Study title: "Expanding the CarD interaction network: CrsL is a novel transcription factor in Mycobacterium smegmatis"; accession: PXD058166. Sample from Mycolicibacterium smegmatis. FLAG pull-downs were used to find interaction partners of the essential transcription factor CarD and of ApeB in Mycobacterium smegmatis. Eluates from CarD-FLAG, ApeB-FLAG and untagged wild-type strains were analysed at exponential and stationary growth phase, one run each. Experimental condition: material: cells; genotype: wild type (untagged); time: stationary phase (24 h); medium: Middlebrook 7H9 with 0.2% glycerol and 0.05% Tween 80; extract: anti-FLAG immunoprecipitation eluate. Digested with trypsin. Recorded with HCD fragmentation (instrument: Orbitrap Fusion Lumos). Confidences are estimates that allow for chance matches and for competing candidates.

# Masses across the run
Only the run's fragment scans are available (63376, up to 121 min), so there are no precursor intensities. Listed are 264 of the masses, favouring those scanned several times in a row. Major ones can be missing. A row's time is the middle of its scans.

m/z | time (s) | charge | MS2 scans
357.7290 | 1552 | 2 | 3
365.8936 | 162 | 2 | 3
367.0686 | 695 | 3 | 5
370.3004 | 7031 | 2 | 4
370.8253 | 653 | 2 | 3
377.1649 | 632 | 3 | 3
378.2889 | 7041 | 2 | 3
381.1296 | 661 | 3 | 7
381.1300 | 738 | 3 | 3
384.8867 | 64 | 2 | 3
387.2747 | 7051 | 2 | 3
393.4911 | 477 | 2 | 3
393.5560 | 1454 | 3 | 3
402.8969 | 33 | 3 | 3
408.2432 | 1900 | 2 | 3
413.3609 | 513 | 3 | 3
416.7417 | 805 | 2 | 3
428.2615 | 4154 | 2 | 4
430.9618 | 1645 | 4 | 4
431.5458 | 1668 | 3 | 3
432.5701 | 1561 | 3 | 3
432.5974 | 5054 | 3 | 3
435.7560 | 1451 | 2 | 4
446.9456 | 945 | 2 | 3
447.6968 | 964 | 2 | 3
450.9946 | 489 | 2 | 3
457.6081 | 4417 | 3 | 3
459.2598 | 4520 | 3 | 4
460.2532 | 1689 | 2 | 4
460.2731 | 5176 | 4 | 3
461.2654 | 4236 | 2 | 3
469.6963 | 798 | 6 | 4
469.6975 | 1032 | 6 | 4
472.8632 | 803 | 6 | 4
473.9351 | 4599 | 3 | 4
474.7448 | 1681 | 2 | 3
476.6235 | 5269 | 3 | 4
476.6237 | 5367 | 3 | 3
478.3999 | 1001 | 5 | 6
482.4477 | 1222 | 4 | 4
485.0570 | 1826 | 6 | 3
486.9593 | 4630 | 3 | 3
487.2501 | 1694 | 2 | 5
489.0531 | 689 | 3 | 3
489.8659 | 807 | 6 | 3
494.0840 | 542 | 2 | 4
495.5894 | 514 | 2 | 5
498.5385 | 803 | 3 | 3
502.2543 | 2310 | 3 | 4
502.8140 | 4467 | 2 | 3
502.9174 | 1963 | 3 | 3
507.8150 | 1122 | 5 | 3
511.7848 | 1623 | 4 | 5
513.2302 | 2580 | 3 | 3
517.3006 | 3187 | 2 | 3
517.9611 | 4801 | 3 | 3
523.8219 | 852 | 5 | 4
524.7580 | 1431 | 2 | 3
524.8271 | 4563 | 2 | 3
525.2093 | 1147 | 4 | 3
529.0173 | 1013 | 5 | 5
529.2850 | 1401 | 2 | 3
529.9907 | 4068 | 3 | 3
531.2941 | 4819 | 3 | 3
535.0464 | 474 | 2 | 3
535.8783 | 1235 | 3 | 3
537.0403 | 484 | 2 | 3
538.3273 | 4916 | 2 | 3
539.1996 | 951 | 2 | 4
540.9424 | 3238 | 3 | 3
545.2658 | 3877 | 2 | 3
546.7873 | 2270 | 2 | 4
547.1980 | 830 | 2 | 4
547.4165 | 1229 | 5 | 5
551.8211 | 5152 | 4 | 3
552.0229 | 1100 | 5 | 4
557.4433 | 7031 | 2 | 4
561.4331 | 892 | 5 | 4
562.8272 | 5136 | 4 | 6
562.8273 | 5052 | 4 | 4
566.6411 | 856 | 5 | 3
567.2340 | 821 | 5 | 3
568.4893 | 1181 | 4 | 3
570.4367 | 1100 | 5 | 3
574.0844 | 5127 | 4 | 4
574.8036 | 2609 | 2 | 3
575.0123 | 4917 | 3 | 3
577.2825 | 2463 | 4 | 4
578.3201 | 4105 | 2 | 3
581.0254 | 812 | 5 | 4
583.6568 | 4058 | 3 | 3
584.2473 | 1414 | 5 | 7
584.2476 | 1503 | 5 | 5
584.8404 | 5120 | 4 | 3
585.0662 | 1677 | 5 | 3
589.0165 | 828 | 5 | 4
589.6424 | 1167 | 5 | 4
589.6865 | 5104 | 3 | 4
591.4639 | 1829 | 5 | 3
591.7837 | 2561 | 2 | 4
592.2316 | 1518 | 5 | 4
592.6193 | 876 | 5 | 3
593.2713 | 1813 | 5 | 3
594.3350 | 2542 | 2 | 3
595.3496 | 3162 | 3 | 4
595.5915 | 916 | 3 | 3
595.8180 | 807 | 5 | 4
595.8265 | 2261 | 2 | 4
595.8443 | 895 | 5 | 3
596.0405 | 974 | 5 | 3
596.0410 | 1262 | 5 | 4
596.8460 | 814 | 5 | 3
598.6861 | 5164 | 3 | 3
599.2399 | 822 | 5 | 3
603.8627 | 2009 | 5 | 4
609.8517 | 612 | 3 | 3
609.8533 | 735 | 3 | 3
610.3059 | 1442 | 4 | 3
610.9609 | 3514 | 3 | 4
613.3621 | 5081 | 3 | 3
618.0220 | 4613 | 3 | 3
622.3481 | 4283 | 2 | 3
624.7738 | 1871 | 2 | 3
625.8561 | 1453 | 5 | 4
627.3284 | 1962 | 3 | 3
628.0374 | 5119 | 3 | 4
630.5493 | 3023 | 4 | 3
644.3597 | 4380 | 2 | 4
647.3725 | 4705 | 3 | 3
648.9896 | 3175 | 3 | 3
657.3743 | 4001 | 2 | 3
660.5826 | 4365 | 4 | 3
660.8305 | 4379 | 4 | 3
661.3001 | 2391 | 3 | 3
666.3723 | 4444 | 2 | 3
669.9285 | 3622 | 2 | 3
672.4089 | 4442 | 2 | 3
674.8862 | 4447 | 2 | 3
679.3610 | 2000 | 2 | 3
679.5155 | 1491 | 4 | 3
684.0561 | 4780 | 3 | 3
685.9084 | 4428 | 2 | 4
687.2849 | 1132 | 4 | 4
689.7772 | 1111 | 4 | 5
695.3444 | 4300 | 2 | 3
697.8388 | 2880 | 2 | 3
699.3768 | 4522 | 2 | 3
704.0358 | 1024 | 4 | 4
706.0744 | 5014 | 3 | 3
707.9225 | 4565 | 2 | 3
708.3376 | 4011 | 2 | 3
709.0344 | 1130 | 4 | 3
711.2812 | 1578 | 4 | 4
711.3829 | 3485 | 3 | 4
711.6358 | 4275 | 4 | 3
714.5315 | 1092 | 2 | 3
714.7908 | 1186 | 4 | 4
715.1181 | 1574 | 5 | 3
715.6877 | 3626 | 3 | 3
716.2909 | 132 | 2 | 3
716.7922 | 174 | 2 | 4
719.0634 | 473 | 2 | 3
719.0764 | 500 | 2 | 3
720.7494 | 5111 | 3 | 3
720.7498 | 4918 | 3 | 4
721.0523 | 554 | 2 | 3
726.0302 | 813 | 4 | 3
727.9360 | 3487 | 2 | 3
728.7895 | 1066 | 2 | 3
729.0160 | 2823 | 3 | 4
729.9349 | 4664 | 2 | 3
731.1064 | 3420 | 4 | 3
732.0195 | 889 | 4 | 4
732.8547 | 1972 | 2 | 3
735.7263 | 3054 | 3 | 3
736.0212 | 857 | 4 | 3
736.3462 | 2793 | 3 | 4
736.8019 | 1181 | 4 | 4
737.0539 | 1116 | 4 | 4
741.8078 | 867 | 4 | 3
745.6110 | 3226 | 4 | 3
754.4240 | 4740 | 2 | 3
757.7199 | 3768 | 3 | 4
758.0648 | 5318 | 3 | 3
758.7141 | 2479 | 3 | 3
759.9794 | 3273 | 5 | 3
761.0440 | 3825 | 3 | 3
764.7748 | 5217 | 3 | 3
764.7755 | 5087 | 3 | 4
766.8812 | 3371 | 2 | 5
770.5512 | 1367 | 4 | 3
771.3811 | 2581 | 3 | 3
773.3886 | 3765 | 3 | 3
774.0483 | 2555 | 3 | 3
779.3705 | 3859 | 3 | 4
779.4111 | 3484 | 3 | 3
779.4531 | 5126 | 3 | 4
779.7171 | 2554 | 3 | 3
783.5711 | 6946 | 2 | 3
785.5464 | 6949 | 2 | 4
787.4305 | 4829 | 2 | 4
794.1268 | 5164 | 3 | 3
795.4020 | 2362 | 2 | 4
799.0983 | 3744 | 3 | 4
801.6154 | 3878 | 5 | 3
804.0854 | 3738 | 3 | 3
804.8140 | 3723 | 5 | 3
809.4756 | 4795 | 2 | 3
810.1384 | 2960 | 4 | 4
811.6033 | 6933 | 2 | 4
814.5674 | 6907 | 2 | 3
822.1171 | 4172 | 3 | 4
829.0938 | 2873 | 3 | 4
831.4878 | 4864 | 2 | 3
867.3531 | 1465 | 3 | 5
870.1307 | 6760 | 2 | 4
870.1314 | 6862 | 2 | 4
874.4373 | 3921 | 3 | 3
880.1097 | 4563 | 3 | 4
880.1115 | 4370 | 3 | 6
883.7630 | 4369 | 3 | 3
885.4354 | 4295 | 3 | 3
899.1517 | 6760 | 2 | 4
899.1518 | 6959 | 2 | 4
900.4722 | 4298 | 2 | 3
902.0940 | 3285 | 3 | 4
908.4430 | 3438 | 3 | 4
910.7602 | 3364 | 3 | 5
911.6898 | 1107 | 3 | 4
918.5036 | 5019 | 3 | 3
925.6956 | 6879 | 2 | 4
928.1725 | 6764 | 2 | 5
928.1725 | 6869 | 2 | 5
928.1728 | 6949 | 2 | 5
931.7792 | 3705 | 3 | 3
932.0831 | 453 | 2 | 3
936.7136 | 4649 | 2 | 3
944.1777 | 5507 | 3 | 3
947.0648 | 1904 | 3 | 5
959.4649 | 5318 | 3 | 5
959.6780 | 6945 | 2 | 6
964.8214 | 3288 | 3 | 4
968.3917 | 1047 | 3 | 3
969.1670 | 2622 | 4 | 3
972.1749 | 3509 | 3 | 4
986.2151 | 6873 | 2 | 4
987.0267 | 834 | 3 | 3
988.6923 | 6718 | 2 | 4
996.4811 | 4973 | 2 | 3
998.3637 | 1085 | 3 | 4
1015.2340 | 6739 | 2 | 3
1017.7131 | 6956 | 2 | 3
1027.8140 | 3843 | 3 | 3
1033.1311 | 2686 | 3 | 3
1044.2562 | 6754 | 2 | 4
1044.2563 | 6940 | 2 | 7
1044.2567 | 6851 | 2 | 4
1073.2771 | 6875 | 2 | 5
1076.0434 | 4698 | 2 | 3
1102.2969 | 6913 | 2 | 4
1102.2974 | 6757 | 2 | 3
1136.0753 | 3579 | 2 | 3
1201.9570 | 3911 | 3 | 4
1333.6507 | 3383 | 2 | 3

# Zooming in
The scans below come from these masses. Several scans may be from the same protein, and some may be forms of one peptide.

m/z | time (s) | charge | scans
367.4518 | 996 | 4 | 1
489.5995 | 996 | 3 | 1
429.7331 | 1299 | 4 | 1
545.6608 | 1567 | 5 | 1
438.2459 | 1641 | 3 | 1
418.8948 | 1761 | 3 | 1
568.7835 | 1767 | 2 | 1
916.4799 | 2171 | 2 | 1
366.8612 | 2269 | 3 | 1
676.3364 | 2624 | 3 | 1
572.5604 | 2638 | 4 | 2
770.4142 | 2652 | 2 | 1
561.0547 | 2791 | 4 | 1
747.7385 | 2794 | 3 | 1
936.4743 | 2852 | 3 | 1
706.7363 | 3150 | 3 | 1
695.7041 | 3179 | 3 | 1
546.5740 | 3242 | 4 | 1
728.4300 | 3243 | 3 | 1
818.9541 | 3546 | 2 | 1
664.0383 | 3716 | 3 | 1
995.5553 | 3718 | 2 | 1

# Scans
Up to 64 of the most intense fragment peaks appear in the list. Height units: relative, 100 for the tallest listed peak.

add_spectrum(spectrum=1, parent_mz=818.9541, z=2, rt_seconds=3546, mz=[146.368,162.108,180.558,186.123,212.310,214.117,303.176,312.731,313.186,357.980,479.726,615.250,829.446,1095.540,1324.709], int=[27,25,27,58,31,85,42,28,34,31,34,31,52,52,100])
Peak labels: a2 = 186.123, b2 = 214.117, y2 = 303.176, b3 = 313.186, y7 = 829.446, y12 = 1324.709
Top hit: NVVPVAEVLANIDQR
Estimated probability: 0.90
Lower-ranked matches: none
From: Radical SAM domain protein (MSMEG_5410, A0R3B3)

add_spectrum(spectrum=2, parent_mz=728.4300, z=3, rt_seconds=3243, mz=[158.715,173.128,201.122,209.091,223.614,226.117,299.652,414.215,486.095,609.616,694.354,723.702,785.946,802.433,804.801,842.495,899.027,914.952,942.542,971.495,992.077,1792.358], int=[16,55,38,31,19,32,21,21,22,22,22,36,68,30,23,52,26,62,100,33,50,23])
Peak labels: a2 = 173.128, b2 = 201.122, y15(2+) = 785.946, y17(2+) = 899.027, y18(2+) = 942.542, y19(2+) = 992.077
Top hit: SLVSLIGAESLKDKLGLVANR
Estimated probability: 0.90
Lower-ranked matches: none
From: Radical SAM domain protein (MSMEG_5410, A0R3B3)

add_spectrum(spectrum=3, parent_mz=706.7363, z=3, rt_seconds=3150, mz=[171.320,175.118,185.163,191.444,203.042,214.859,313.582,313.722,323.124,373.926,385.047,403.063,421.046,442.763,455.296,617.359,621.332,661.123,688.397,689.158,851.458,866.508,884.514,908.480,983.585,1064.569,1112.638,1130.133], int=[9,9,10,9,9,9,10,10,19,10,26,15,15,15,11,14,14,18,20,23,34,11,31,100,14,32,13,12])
Peak labels: y1 = 175.118, b10(2+) = 442.763, b5 = 455.296, y5 = 617.359, y6 = 688.397, y7 = 851.458, b10-H2O = 866.508, b10 = 884.514, y8 = 908.480, b11 = 983.585, y10 = 1064.569
Top hit: KAAAITAGSLVAGVGYASLIER
Estimated probability: 0.90
Lower-ranked matches: none
From: Secreted protein (MSMEG_6202, A0R5I4)

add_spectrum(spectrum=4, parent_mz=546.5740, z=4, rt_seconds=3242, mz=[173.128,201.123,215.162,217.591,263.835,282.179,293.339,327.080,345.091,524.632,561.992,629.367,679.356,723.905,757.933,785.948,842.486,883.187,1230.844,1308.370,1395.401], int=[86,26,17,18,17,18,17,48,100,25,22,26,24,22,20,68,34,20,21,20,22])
Peak labels: a2 = 173.128, b2 = 201.123, b3-H2O = 282.179, y16(3+) = 561.992, y6 = 629.367, y15(2+) = 785.948, y16(2+) = 842.486
Top hit: SLVSLIGAESLKDKLGLVANR
Estimated probability: 0.60
Lower-ranked matches: none
From: Radical SAM domain protein (MSMEG_5410, A0R3B3), if the peptide is right

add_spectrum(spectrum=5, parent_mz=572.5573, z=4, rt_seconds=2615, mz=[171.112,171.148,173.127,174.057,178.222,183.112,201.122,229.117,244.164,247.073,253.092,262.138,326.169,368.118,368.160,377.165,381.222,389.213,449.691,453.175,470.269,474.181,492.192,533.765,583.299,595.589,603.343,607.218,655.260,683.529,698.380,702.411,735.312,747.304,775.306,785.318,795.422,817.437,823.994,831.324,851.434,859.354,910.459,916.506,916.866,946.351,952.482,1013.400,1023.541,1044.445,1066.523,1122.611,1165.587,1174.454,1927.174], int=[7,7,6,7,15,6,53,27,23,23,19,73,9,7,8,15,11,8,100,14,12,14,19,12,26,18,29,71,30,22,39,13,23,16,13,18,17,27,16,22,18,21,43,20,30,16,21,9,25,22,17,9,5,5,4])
Peak labels: a2 = 201.122, b2 = 229.117, y2 = 244.164, internal-PDL = 326.169, y3 = 381.222, b7-H2O(2+) = 389.213, internal-ARLE = 470.269, y10(2+) = 533.765, y11(2+) = 583.299, b6 = 698.380, y8 = 851.434, b8 = 910.459, y9 = 952.482, b9 = 1023.541, y10 = 1066.523, b10 = 1122.611, y11 = 1165.587
Top hit: DLARLEPDLVVNTGDNLAHPK
Estimated probability: 0.99
Lower-ranked matches: none
From: Secreted protein (MSMEG_6202, A0R5I4)

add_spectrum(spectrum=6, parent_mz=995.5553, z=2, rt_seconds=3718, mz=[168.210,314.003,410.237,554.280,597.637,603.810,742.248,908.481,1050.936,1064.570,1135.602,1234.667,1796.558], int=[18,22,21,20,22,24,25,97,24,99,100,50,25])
Peak labels: b5-H2O = 410.237, y8 = 908.481, y10 = 1064.570, y11 = 1135.602, y12 = 1234.667
Top hit: AAAITAGSLVAGVGYASLIER
Estimated probability: 0.60
Lower-ranked matches: none
From: Secreted protein (MSMEG_6202, A0R5I4), if the peptide is right

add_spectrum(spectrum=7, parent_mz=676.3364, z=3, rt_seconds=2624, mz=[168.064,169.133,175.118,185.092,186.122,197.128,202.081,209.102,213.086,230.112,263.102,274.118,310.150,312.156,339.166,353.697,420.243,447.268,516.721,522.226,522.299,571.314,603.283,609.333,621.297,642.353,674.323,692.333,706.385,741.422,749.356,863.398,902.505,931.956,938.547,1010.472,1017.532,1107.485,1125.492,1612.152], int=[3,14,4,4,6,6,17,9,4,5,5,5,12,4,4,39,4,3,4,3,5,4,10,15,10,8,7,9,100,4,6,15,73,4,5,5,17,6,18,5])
Peak labels: internal-PV-CO = 169.133, y1 = 175.118, internal-PS = 185.092, internal-PV = 197.128, b2 = 209.102, internal-PD = 213.086, internal-FD = 263.102, b3 = 310.150, internal-PDV = 312.156, y6(2+) = 353.697, b5 = 522.226, y4 = 522.299, b6-H2O = 603.283, y5 = 609.333, b6 = 621.297, b7-H2O = 674.323, b7 = 692.333, y6 = 706.385, b8 = 749.356, b9 = 863.398, y8 = 902.505, b10 = 1010.472, y9 = 1017.532, b11-H2O = 1107.485, b11 = 1125.492
Top hit: AHTPDVAGNFDPVPSAYLR
Estimated probability: 0.99
Lower-ranked matches: none
From: Radical SAM domain protein (MSMEG_5410, A0R3B3)

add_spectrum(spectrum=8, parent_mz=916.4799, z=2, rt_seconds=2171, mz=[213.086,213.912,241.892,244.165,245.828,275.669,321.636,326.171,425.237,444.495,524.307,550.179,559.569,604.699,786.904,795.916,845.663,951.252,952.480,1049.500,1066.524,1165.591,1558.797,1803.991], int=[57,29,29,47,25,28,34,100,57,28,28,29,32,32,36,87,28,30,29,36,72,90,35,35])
Against scan 5, this peptide measures about 455.25 Da lighter. Shared peaks include that scan's y2, y9, y10 and y11.
Peak labels: y2 = 244.165, internal-PDL = 326.171, internal-PDLV = 425.237, internal-PDLVV = 524.307, y15-NH3(2+) = 786.904, y9 = 952.480, y10-NH3 = 1049.500, y10 = 1066.524, y11 = 1165.591
Top hit: LEPDLVVNTGDNLAHPK
Estimated probability: 0.90
Lower-ranked matches: none
From: Secreted protein (MSMEG_6202, A0R5I4)

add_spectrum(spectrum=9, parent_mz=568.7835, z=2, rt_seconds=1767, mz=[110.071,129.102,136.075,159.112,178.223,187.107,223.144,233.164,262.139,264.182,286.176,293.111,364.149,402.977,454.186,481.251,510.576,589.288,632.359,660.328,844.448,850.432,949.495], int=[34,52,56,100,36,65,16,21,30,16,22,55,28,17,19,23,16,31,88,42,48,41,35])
Peak labels: imm(Y) = 136.075, b2 = 293.111, b3 = 364.149, y5 = 589.288, y6 = 660.328, y8 = 844.448
Top hit: YEALAGEIDR
Estimated probability: 0.90
Lower-ranked matches: none
From: Phospho-2-dehydro-3-deoxyheptonate aldolase AroG (aroG, A0R033)
Probably co-isolated: SVVSMPSSTLK, charge 2, m/z 568.31; its peaks: b2 = 187.107, b3 = 286.176, y6 = 632.359, y8 = 850.432, y9 = 949.495

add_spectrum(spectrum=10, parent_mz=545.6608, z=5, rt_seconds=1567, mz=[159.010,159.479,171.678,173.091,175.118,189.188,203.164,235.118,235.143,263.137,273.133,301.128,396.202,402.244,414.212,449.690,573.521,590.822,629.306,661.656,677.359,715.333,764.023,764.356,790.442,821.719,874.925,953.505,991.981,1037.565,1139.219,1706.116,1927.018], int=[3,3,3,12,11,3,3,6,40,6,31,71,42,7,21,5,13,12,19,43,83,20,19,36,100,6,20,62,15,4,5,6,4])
Peak labels: y1 = 175.118, a2 = 235.143, b2 = 263.137, y3 = 402.244, y10(2+) = 590.822, y16(3+) = 629.306, y17(3+) = 661.656, y19(3+) = 764.023, y19(3+) isotope = 764.356, y15(2+) = 874.925, y17(2+) = 991.981
Top hit: YVTAFC[Carbamidomethyl]PHC[Carbamidomethyl]HAEAPERPLADVQR
Estimated probability: 0.90
Lower-ranked matches: none
From: Radical SAM domain protein (MSMEG_5410, A0R3B3)
Probably co-isolated: HYLPIYER, charge 2, m/z 545.79; its peaks: b2 = 301.128, b3 = 414.212, y5 = 677.359, y6 = 790.442, y7 = 953.505

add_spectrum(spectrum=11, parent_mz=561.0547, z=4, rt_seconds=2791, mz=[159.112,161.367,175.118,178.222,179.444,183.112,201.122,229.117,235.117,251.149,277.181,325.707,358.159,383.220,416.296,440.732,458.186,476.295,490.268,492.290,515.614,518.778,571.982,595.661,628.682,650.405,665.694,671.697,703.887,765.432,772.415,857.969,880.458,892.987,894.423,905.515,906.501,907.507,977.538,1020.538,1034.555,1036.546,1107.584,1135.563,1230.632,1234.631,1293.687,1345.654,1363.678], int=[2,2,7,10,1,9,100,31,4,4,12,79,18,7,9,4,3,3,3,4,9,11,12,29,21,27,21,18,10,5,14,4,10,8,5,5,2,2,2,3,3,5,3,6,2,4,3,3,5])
Peak labels: y1 = 175.118, a2 = 201.122, b2 = 229.117, internal-PH = 235.117, internal-LH = 251.149, y4(2+) = 277.181, y5(2+) = 325.707, b3 = 358.159, y6(2+) = 383.220, y3 = 416.296, y7(2+) = 440.732, internal-PHLK = 476.295, y8(2+) = 490.268, y9(2+) = 518.778, y16(3+) = 571.982, y17(3+) = 595.661, y18(3+) = 628.682, y5 = 650.405, y19(3+) = 671.697, y13(2+) = 703.887, y6 = 765.432, y14(2+) = 772.415, y7 = 880.458, y17(2+) = 892.987, y9 = 1036.546, y10 = 1107.584, y12 = 1293.687
Top hit: DLEVAGLHLSVAGVDDPHLKR
Estimated probability: 0.99
Lower-ranked matches: none
From: Secreted protein (MSMEG_6202, A0R5I4)

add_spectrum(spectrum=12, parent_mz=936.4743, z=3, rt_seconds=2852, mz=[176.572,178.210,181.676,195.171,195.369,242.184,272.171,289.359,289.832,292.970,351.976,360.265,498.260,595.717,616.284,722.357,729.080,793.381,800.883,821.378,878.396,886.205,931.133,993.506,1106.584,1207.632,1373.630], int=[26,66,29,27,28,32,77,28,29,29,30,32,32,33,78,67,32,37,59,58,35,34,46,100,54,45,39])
Peak labels: y2 = 272.171, y4 = 498.260, b12(2+) = 616.284, y6 = 722.357, a7 = 793.381, b16(2+) = 800.883, b7 = 821.378, b8 = 878.396, y9 = 993.506, y10 = 1106.584, y11 = 1207.632, b14 = 1373.630
Top hit: DRYDTVAGPANAAANLTLGLTHSPEPR
Estimated probability: 0.90
Lower-ranked matches: none
From: Secreted protein (MSMEG_6202, A0R5I4)

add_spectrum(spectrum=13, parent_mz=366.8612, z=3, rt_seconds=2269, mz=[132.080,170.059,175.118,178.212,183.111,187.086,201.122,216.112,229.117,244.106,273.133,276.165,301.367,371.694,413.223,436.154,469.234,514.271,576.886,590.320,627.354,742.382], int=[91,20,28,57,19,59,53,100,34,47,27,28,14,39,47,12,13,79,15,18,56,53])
Peak labels: y1 = 175.118, internal-LD-CO = 201.122, a2 = 216.112, internal-LD = 229.117, b2 = 244.106, y2 = 276.165, y6(2+) = 371.694, y3 = 413.223, y4 = 514.271, y5 = 627.354, y6 = 742.382
Top hit: GWLDLTHTR
Estimated probability: 0.99
Lower-ranked matches: none
From: Secreted protein (MSMEG_6202, A0R5I4)

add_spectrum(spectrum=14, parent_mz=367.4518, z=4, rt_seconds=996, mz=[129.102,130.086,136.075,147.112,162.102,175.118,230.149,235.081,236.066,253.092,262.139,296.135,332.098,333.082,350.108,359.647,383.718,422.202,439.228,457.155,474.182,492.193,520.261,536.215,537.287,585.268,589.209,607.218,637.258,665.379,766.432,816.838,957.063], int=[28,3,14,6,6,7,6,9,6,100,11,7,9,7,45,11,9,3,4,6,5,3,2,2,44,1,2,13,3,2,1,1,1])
Peak labels: imm(Y) = 136.075, y1 = 175.118, y6(2+) = 383.718, b4-NH3 = 422.202, b4 = 439.228, y4-NH3 = 520.261, y4 = 537.287, b5-NH3 = 585.268, y5 = 665.379, y6 = 766.432
Top hit: NPLNYVTKPQHR
Estimated probability: 0.90
Lower-ranked matches: none
From: Secreted protein (MSMEG_6202, A0R5I4)

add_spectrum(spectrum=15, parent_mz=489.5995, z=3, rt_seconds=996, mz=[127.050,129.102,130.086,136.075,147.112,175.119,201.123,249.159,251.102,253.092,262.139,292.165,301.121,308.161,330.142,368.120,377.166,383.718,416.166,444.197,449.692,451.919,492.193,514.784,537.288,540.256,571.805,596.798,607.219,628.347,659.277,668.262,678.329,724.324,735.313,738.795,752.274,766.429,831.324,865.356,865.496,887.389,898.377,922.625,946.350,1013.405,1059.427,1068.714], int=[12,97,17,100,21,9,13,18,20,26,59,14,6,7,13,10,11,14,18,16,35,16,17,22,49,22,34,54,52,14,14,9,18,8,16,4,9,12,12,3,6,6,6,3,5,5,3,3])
The same neutral mass as scan 14, in a different charge state and at about the same time. Recurring here: that scan's y1, y4, y6 and y6(2+).
Peak labels: imm(Y) = 136.075, y1 = 175.119, b3-NH3 = 308.161, y6(2+) = 383.718, y8(2+) = 514.784, y4 = 537.288, y9(2+) = 571.805, y10(2+) = 628.347, y6 = 766.429, y7 = 865.496
Top hit: NPLNYVTKPQHR
Estimated probability: 0.99
Lower-ranked matches: none
From: Secreted protein (MSMEG_6202, A0R5I4)

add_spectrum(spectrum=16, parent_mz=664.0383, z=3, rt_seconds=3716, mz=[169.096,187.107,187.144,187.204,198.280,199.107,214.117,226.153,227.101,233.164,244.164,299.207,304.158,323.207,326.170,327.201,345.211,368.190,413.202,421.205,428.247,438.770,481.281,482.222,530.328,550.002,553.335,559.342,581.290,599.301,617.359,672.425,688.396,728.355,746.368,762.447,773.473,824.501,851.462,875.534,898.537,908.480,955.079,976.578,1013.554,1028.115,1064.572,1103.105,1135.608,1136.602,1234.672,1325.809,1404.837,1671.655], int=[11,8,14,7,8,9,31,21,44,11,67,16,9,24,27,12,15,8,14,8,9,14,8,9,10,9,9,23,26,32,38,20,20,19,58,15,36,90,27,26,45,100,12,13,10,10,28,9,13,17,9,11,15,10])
Relative to scan 3, this peptide measures about 128.09 Da lighter. The peaks in common include that scan's y5, y6, y7, y8 and y10. Shifted by that mass: that scan's b5 to 327.201 (b4 here).
Peak labels: b3 = 214.117, a4 = 299.207, y2 = 304.158, b4 = 327.201, b5 = 428.247, y4 = 530.328, y5 = 617.359, y6 = 688.396, y7 = 851.462, y8 = 908.480, y10 = 1064.572, y11 = 1135.608, y11 isotope = 1136.602, y12 = 1234.672
Top hit: AAAITAGSLVAGVGYASLIER
Estimated probability: 0.99
Lower-ranked matches: none
From: Secreted protein (MSMEG_6202, A0R5I4)

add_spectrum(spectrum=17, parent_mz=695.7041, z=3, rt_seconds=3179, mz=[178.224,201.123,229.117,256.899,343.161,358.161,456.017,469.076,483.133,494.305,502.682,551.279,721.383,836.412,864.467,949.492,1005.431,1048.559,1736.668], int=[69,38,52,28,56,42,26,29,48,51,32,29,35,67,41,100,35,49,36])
Relative to scan 11, the neutral mass is about 156.10 Da lighter. Shared peaks include scan 11's b2 and b3. Shifted by that mass: scan 11's y5 to 494.305 (y4 here).
Peak labels: a2 = 201.123, b2 = 229.117, b3 = 358.161, y4 = 494.305, y17(2+) = 864.467
Top hit: DLEVAGLHLSVAGVDDPHLK
Estimated probability: 0.60
Lower-ranked matches: none
From: Secreted protein (MSMEG_6202, A0R5I4), if the peptide is right
Probably co-isolated: GVDAVIDAVGFEAK, charge 2, m/z 695.86; its peaks: b4 = 343.161, y5 = 551.279, y7 = 721.383, y8 = 836.412, y9 = 949.492

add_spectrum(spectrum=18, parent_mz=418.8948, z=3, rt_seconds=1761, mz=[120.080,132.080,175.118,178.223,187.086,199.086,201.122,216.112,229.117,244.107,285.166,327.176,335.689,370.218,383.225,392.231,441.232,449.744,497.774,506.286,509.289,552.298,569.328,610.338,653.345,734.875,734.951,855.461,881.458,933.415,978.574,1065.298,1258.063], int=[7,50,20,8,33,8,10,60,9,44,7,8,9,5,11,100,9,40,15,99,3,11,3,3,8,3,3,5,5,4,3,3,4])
Compared with scan 13, the neutral mass is about 156.10 Da heavier. Shared peaks include that scan's b2 and y1. Moved by the same mass, divided by the ion's charge: that scan's y3 to 569.328 (y4 here), y6(2+) to 449.744 (y7(2+) here).
Peak labels: y1 = 175.118, internal-LD-CO = 201.122, a2 = 216.112, internal-LD = 229.117, b2 = 244.107, y4(2+) = 285.166, y5-NH3(2+) = 327.176, y5(2+) = 335.689, y6-H2O(2+) = 383.225, y6(2+) = 392.231, y7-NH3(2+) = 441.232, y7(2+) = 449.744, y8-NH3(2+) = 497.774, y8(2+) = 506.286, y4-NH3 = 552.298, y4 = 569.328, y5-NH3 = 653.345, y7-NH3 = 881.458
Top hit: GWLDLTHTRR
Estimated probability: 0.99
Lower-ranked matches: none
From: Secreted protein (MSMEG_6202, A0R5I4)

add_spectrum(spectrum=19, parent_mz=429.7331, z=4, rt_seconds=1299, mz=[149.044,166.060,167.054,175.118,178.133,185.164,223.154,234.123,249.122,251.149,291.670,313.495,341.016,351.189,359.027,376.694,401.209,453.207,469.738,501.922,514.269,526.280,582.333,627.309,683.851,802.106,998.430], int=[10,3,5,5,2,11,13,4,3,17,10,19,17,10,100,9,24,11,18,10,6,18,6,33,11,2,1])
Peak labels: y1 = 175.118, a2 = 185.164, internal-LH-CO = 223.154, internal-LH = 251.149, y7(3+) = 313.495, y8(3+) = 351.189, y12(4+) = 376.694, y6(2+) = 401.209, internal-HISD = 453.207, y7(2+) = 469.738, y12(3+) = 501.922, y4 = 514.269, y8(2+) = 526.280, y10(2+) = 627.309, y11(2+) = 683.851
Top hit: VLHISDLHMRPNQR
Estimated probability: 0.99
Lower-ranked matches: none
From: Secreted protein (MSMEG_6202, A0R5I4)

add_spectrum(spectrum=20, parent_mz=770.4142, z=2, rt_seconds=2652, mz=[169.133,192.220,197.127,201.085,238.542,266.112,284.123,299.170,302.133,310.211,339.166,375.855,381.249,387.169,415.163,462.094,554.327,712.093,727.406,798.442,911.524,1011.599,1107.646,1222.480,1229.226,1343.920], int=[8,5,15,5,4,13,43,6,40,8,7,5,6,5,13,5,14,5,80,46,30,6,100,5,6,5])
Peak labels: internal-PV-CO = 169.133, internal-PV = 197.127, b2 = 201.085, b3-H2O = 284.123, b3 = 302.133, internal-PVL = 310.211, internal-PVLA = 381.249, b4-H2O = 415.163, y11(2+) = 554.327, y7 = 727.406, y8 = 798.442, y9 = 911.524, y11 = 1107.646
Top hit: EATMPVLAPGSTPLR
Estimated probability: 0.90
Lower-ranked matches: none
From: Secreted protein (MSMEG_6202, A0R5I4)

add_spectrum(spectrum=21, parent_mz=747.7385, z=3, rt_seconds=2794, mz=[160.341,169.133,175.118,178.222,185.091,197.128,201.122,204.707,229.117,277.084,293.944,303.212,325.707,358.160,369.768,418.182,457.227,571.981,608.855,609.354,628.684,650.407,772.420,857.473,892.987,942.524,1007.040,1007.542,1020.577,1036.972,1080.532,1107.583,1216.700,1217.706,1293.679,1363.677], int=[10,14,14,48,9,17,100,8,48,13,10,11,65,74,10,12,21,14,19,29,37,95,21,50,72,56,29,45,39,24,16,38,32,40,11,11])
Same neutral mass as scan 11, at another charge and at about the same time. The peaks in common include that scan's y1, y5, y5(2+), y10, y12, y14(2+), y17(2+) and y18(3+).
Peak labels: y1 = 175.118, a2 = 201.122, b2 = 229.117, y2 = 303.212, y5(2+) = 325.707, b3 = 358.160, b4 = 457.227, y18(3+) = 628.684, y5 = 650.407, y14(2+) = 772.420, y16(2+) = 857.473, y17(2+) = 892.987, y18(2+) = 942.524, y19(2+) = 1007.040, y19(2+) isotope = 1007.542, y10 = 1107.583, y12 = 1293.679
Top hit: DLEVAGLHLSVAGVDDPHLKR
Estimated probability: 0.99
Lower-ranked matches: none
From: Secreted protein (MSMEG_6202, A0R5I4)

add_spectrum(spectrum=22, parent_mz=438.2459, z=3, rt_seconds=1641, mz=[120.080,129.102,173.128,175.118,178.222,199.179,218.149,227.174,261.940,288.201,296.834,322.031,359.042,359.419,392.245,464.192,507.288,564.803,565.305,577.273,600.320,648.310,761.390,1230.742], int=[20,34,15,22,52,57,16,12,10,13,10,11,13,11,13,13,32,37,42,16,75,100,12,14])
Peak labels: y1 = 175.118, y2 = 288.201, y6(2+) = 392.245, y8(2+) = 507.288, y9(2+) = 564.803, y9(2+) isotope = 565.305, y10(2+) = 600.320
Top hit: IADTEIPRELR
Estimated probability: 0.98
Lower-ranked matches: none
From: Radical SAM domain protein (MSMEG_5410, A0R3B3)

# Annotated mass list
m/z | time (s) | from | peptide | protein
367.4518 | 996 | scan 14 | NPLNYVTKPQHR | Secreted protein (A0R5I4)
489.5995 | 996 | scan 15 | NPLNYVTKPQHR | Secreted protein (A0R5I4)
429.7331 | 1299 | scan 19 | VLHISDLHMRPNQR | Secreted protein (A0R5I4)
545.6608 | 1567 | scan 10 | YVTAFC[Carbamidomethyl]PHC[Carbamidomethyl]HAEAPERPLADVQR | Radical SAM domain protein (A0R3B3)
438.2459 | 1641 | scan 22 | IADTEIPRELR | Radical SAM domain protein (A0R3B3)
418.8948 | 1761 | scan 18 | GWLDLTHTRR | Secreted protein (A0R5I4)
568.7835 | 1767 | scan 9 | YEALAGEIDR | aroG
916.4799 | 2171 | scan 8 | LEPDLVVNTGDNLAHPK | Secreted protein (A0R5I4)
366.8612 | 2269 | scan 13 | GWLDLTHTR | Secreted protein (A0R5I4)
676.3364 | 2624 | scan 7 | AHTPDVAGNFDPVPSAYLR | Radical SAM domain protein (A0R3B3)
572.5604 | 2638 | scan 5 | DLARLEPDLVVNTGDNLAHPK | Secreted protein (A0R5I4)
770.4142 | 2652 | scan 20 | EATMPVLAPGSTPLR | Secreted protein (A0R5I4)
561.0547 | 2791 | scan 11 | DLEVAGLHLSVAGVDDPHLKR | Secreted protein (A0R5I4)
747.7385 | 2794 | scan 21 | DLEVAGLHLSVAGVDDPHLKR | Secreted protein (A0R5I4)
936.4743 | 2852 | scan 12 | DRYDTVAGPANAAANLTLGLTHSPEPR | Secreted protein (A0R5I4)
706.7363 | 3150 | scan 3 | KAAAITAGSLVAGVGYASLIER | Secreted protein (A0R5I4)
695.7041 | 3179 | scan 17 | DLEVAGLHLSVAGVDDPHLK (uncertain) | Secreted protein (A0R5I4), if the peptide is right
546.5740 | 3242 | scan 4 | SLVSLIGAESLKDKLGLVANR (uncertain) | Radical SAM domain protein (A0R3B3), if the peptide is right
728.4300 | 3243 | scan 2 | SLVSLIGAESLKDKLGLVANR | Radical SAM domain protein (A0R3B3)
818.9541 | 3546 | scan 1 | NVVPVAEVLANIDQR | Radical SAM domain protein (A0R3B3)
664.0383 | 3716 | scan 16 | AAAITAGSLVAGVGYASLIER | Secreted protein (A0R5I4)
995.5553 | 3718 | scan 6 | AAAITAGSLVAGVGYASLIER (uncertain) | Secreted protein (A0R5I4), if the peptide is right

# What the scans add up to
- Scans 1, 2, 7, 10 and 22: 5 peptides of Radical SAM domain protein (MSMEG_5410, A0R3B3). These scans cover residues 15-37, 84-102, 140-154 and 358-389 of its 522 residues. Scan 4 may belong here too.
- Scans 3, 5, 8, 11, 12, 13, 14, 15, 16, 18, 19, 20 and 21: 11 peptides of Secreted protein (MSMEG_6202, A0R5I4). These scans cover residues 19-40, 47-75, 83-103, 136-147 and 166-223 of its 328 residues. Scans 6 and 17 may belong here too.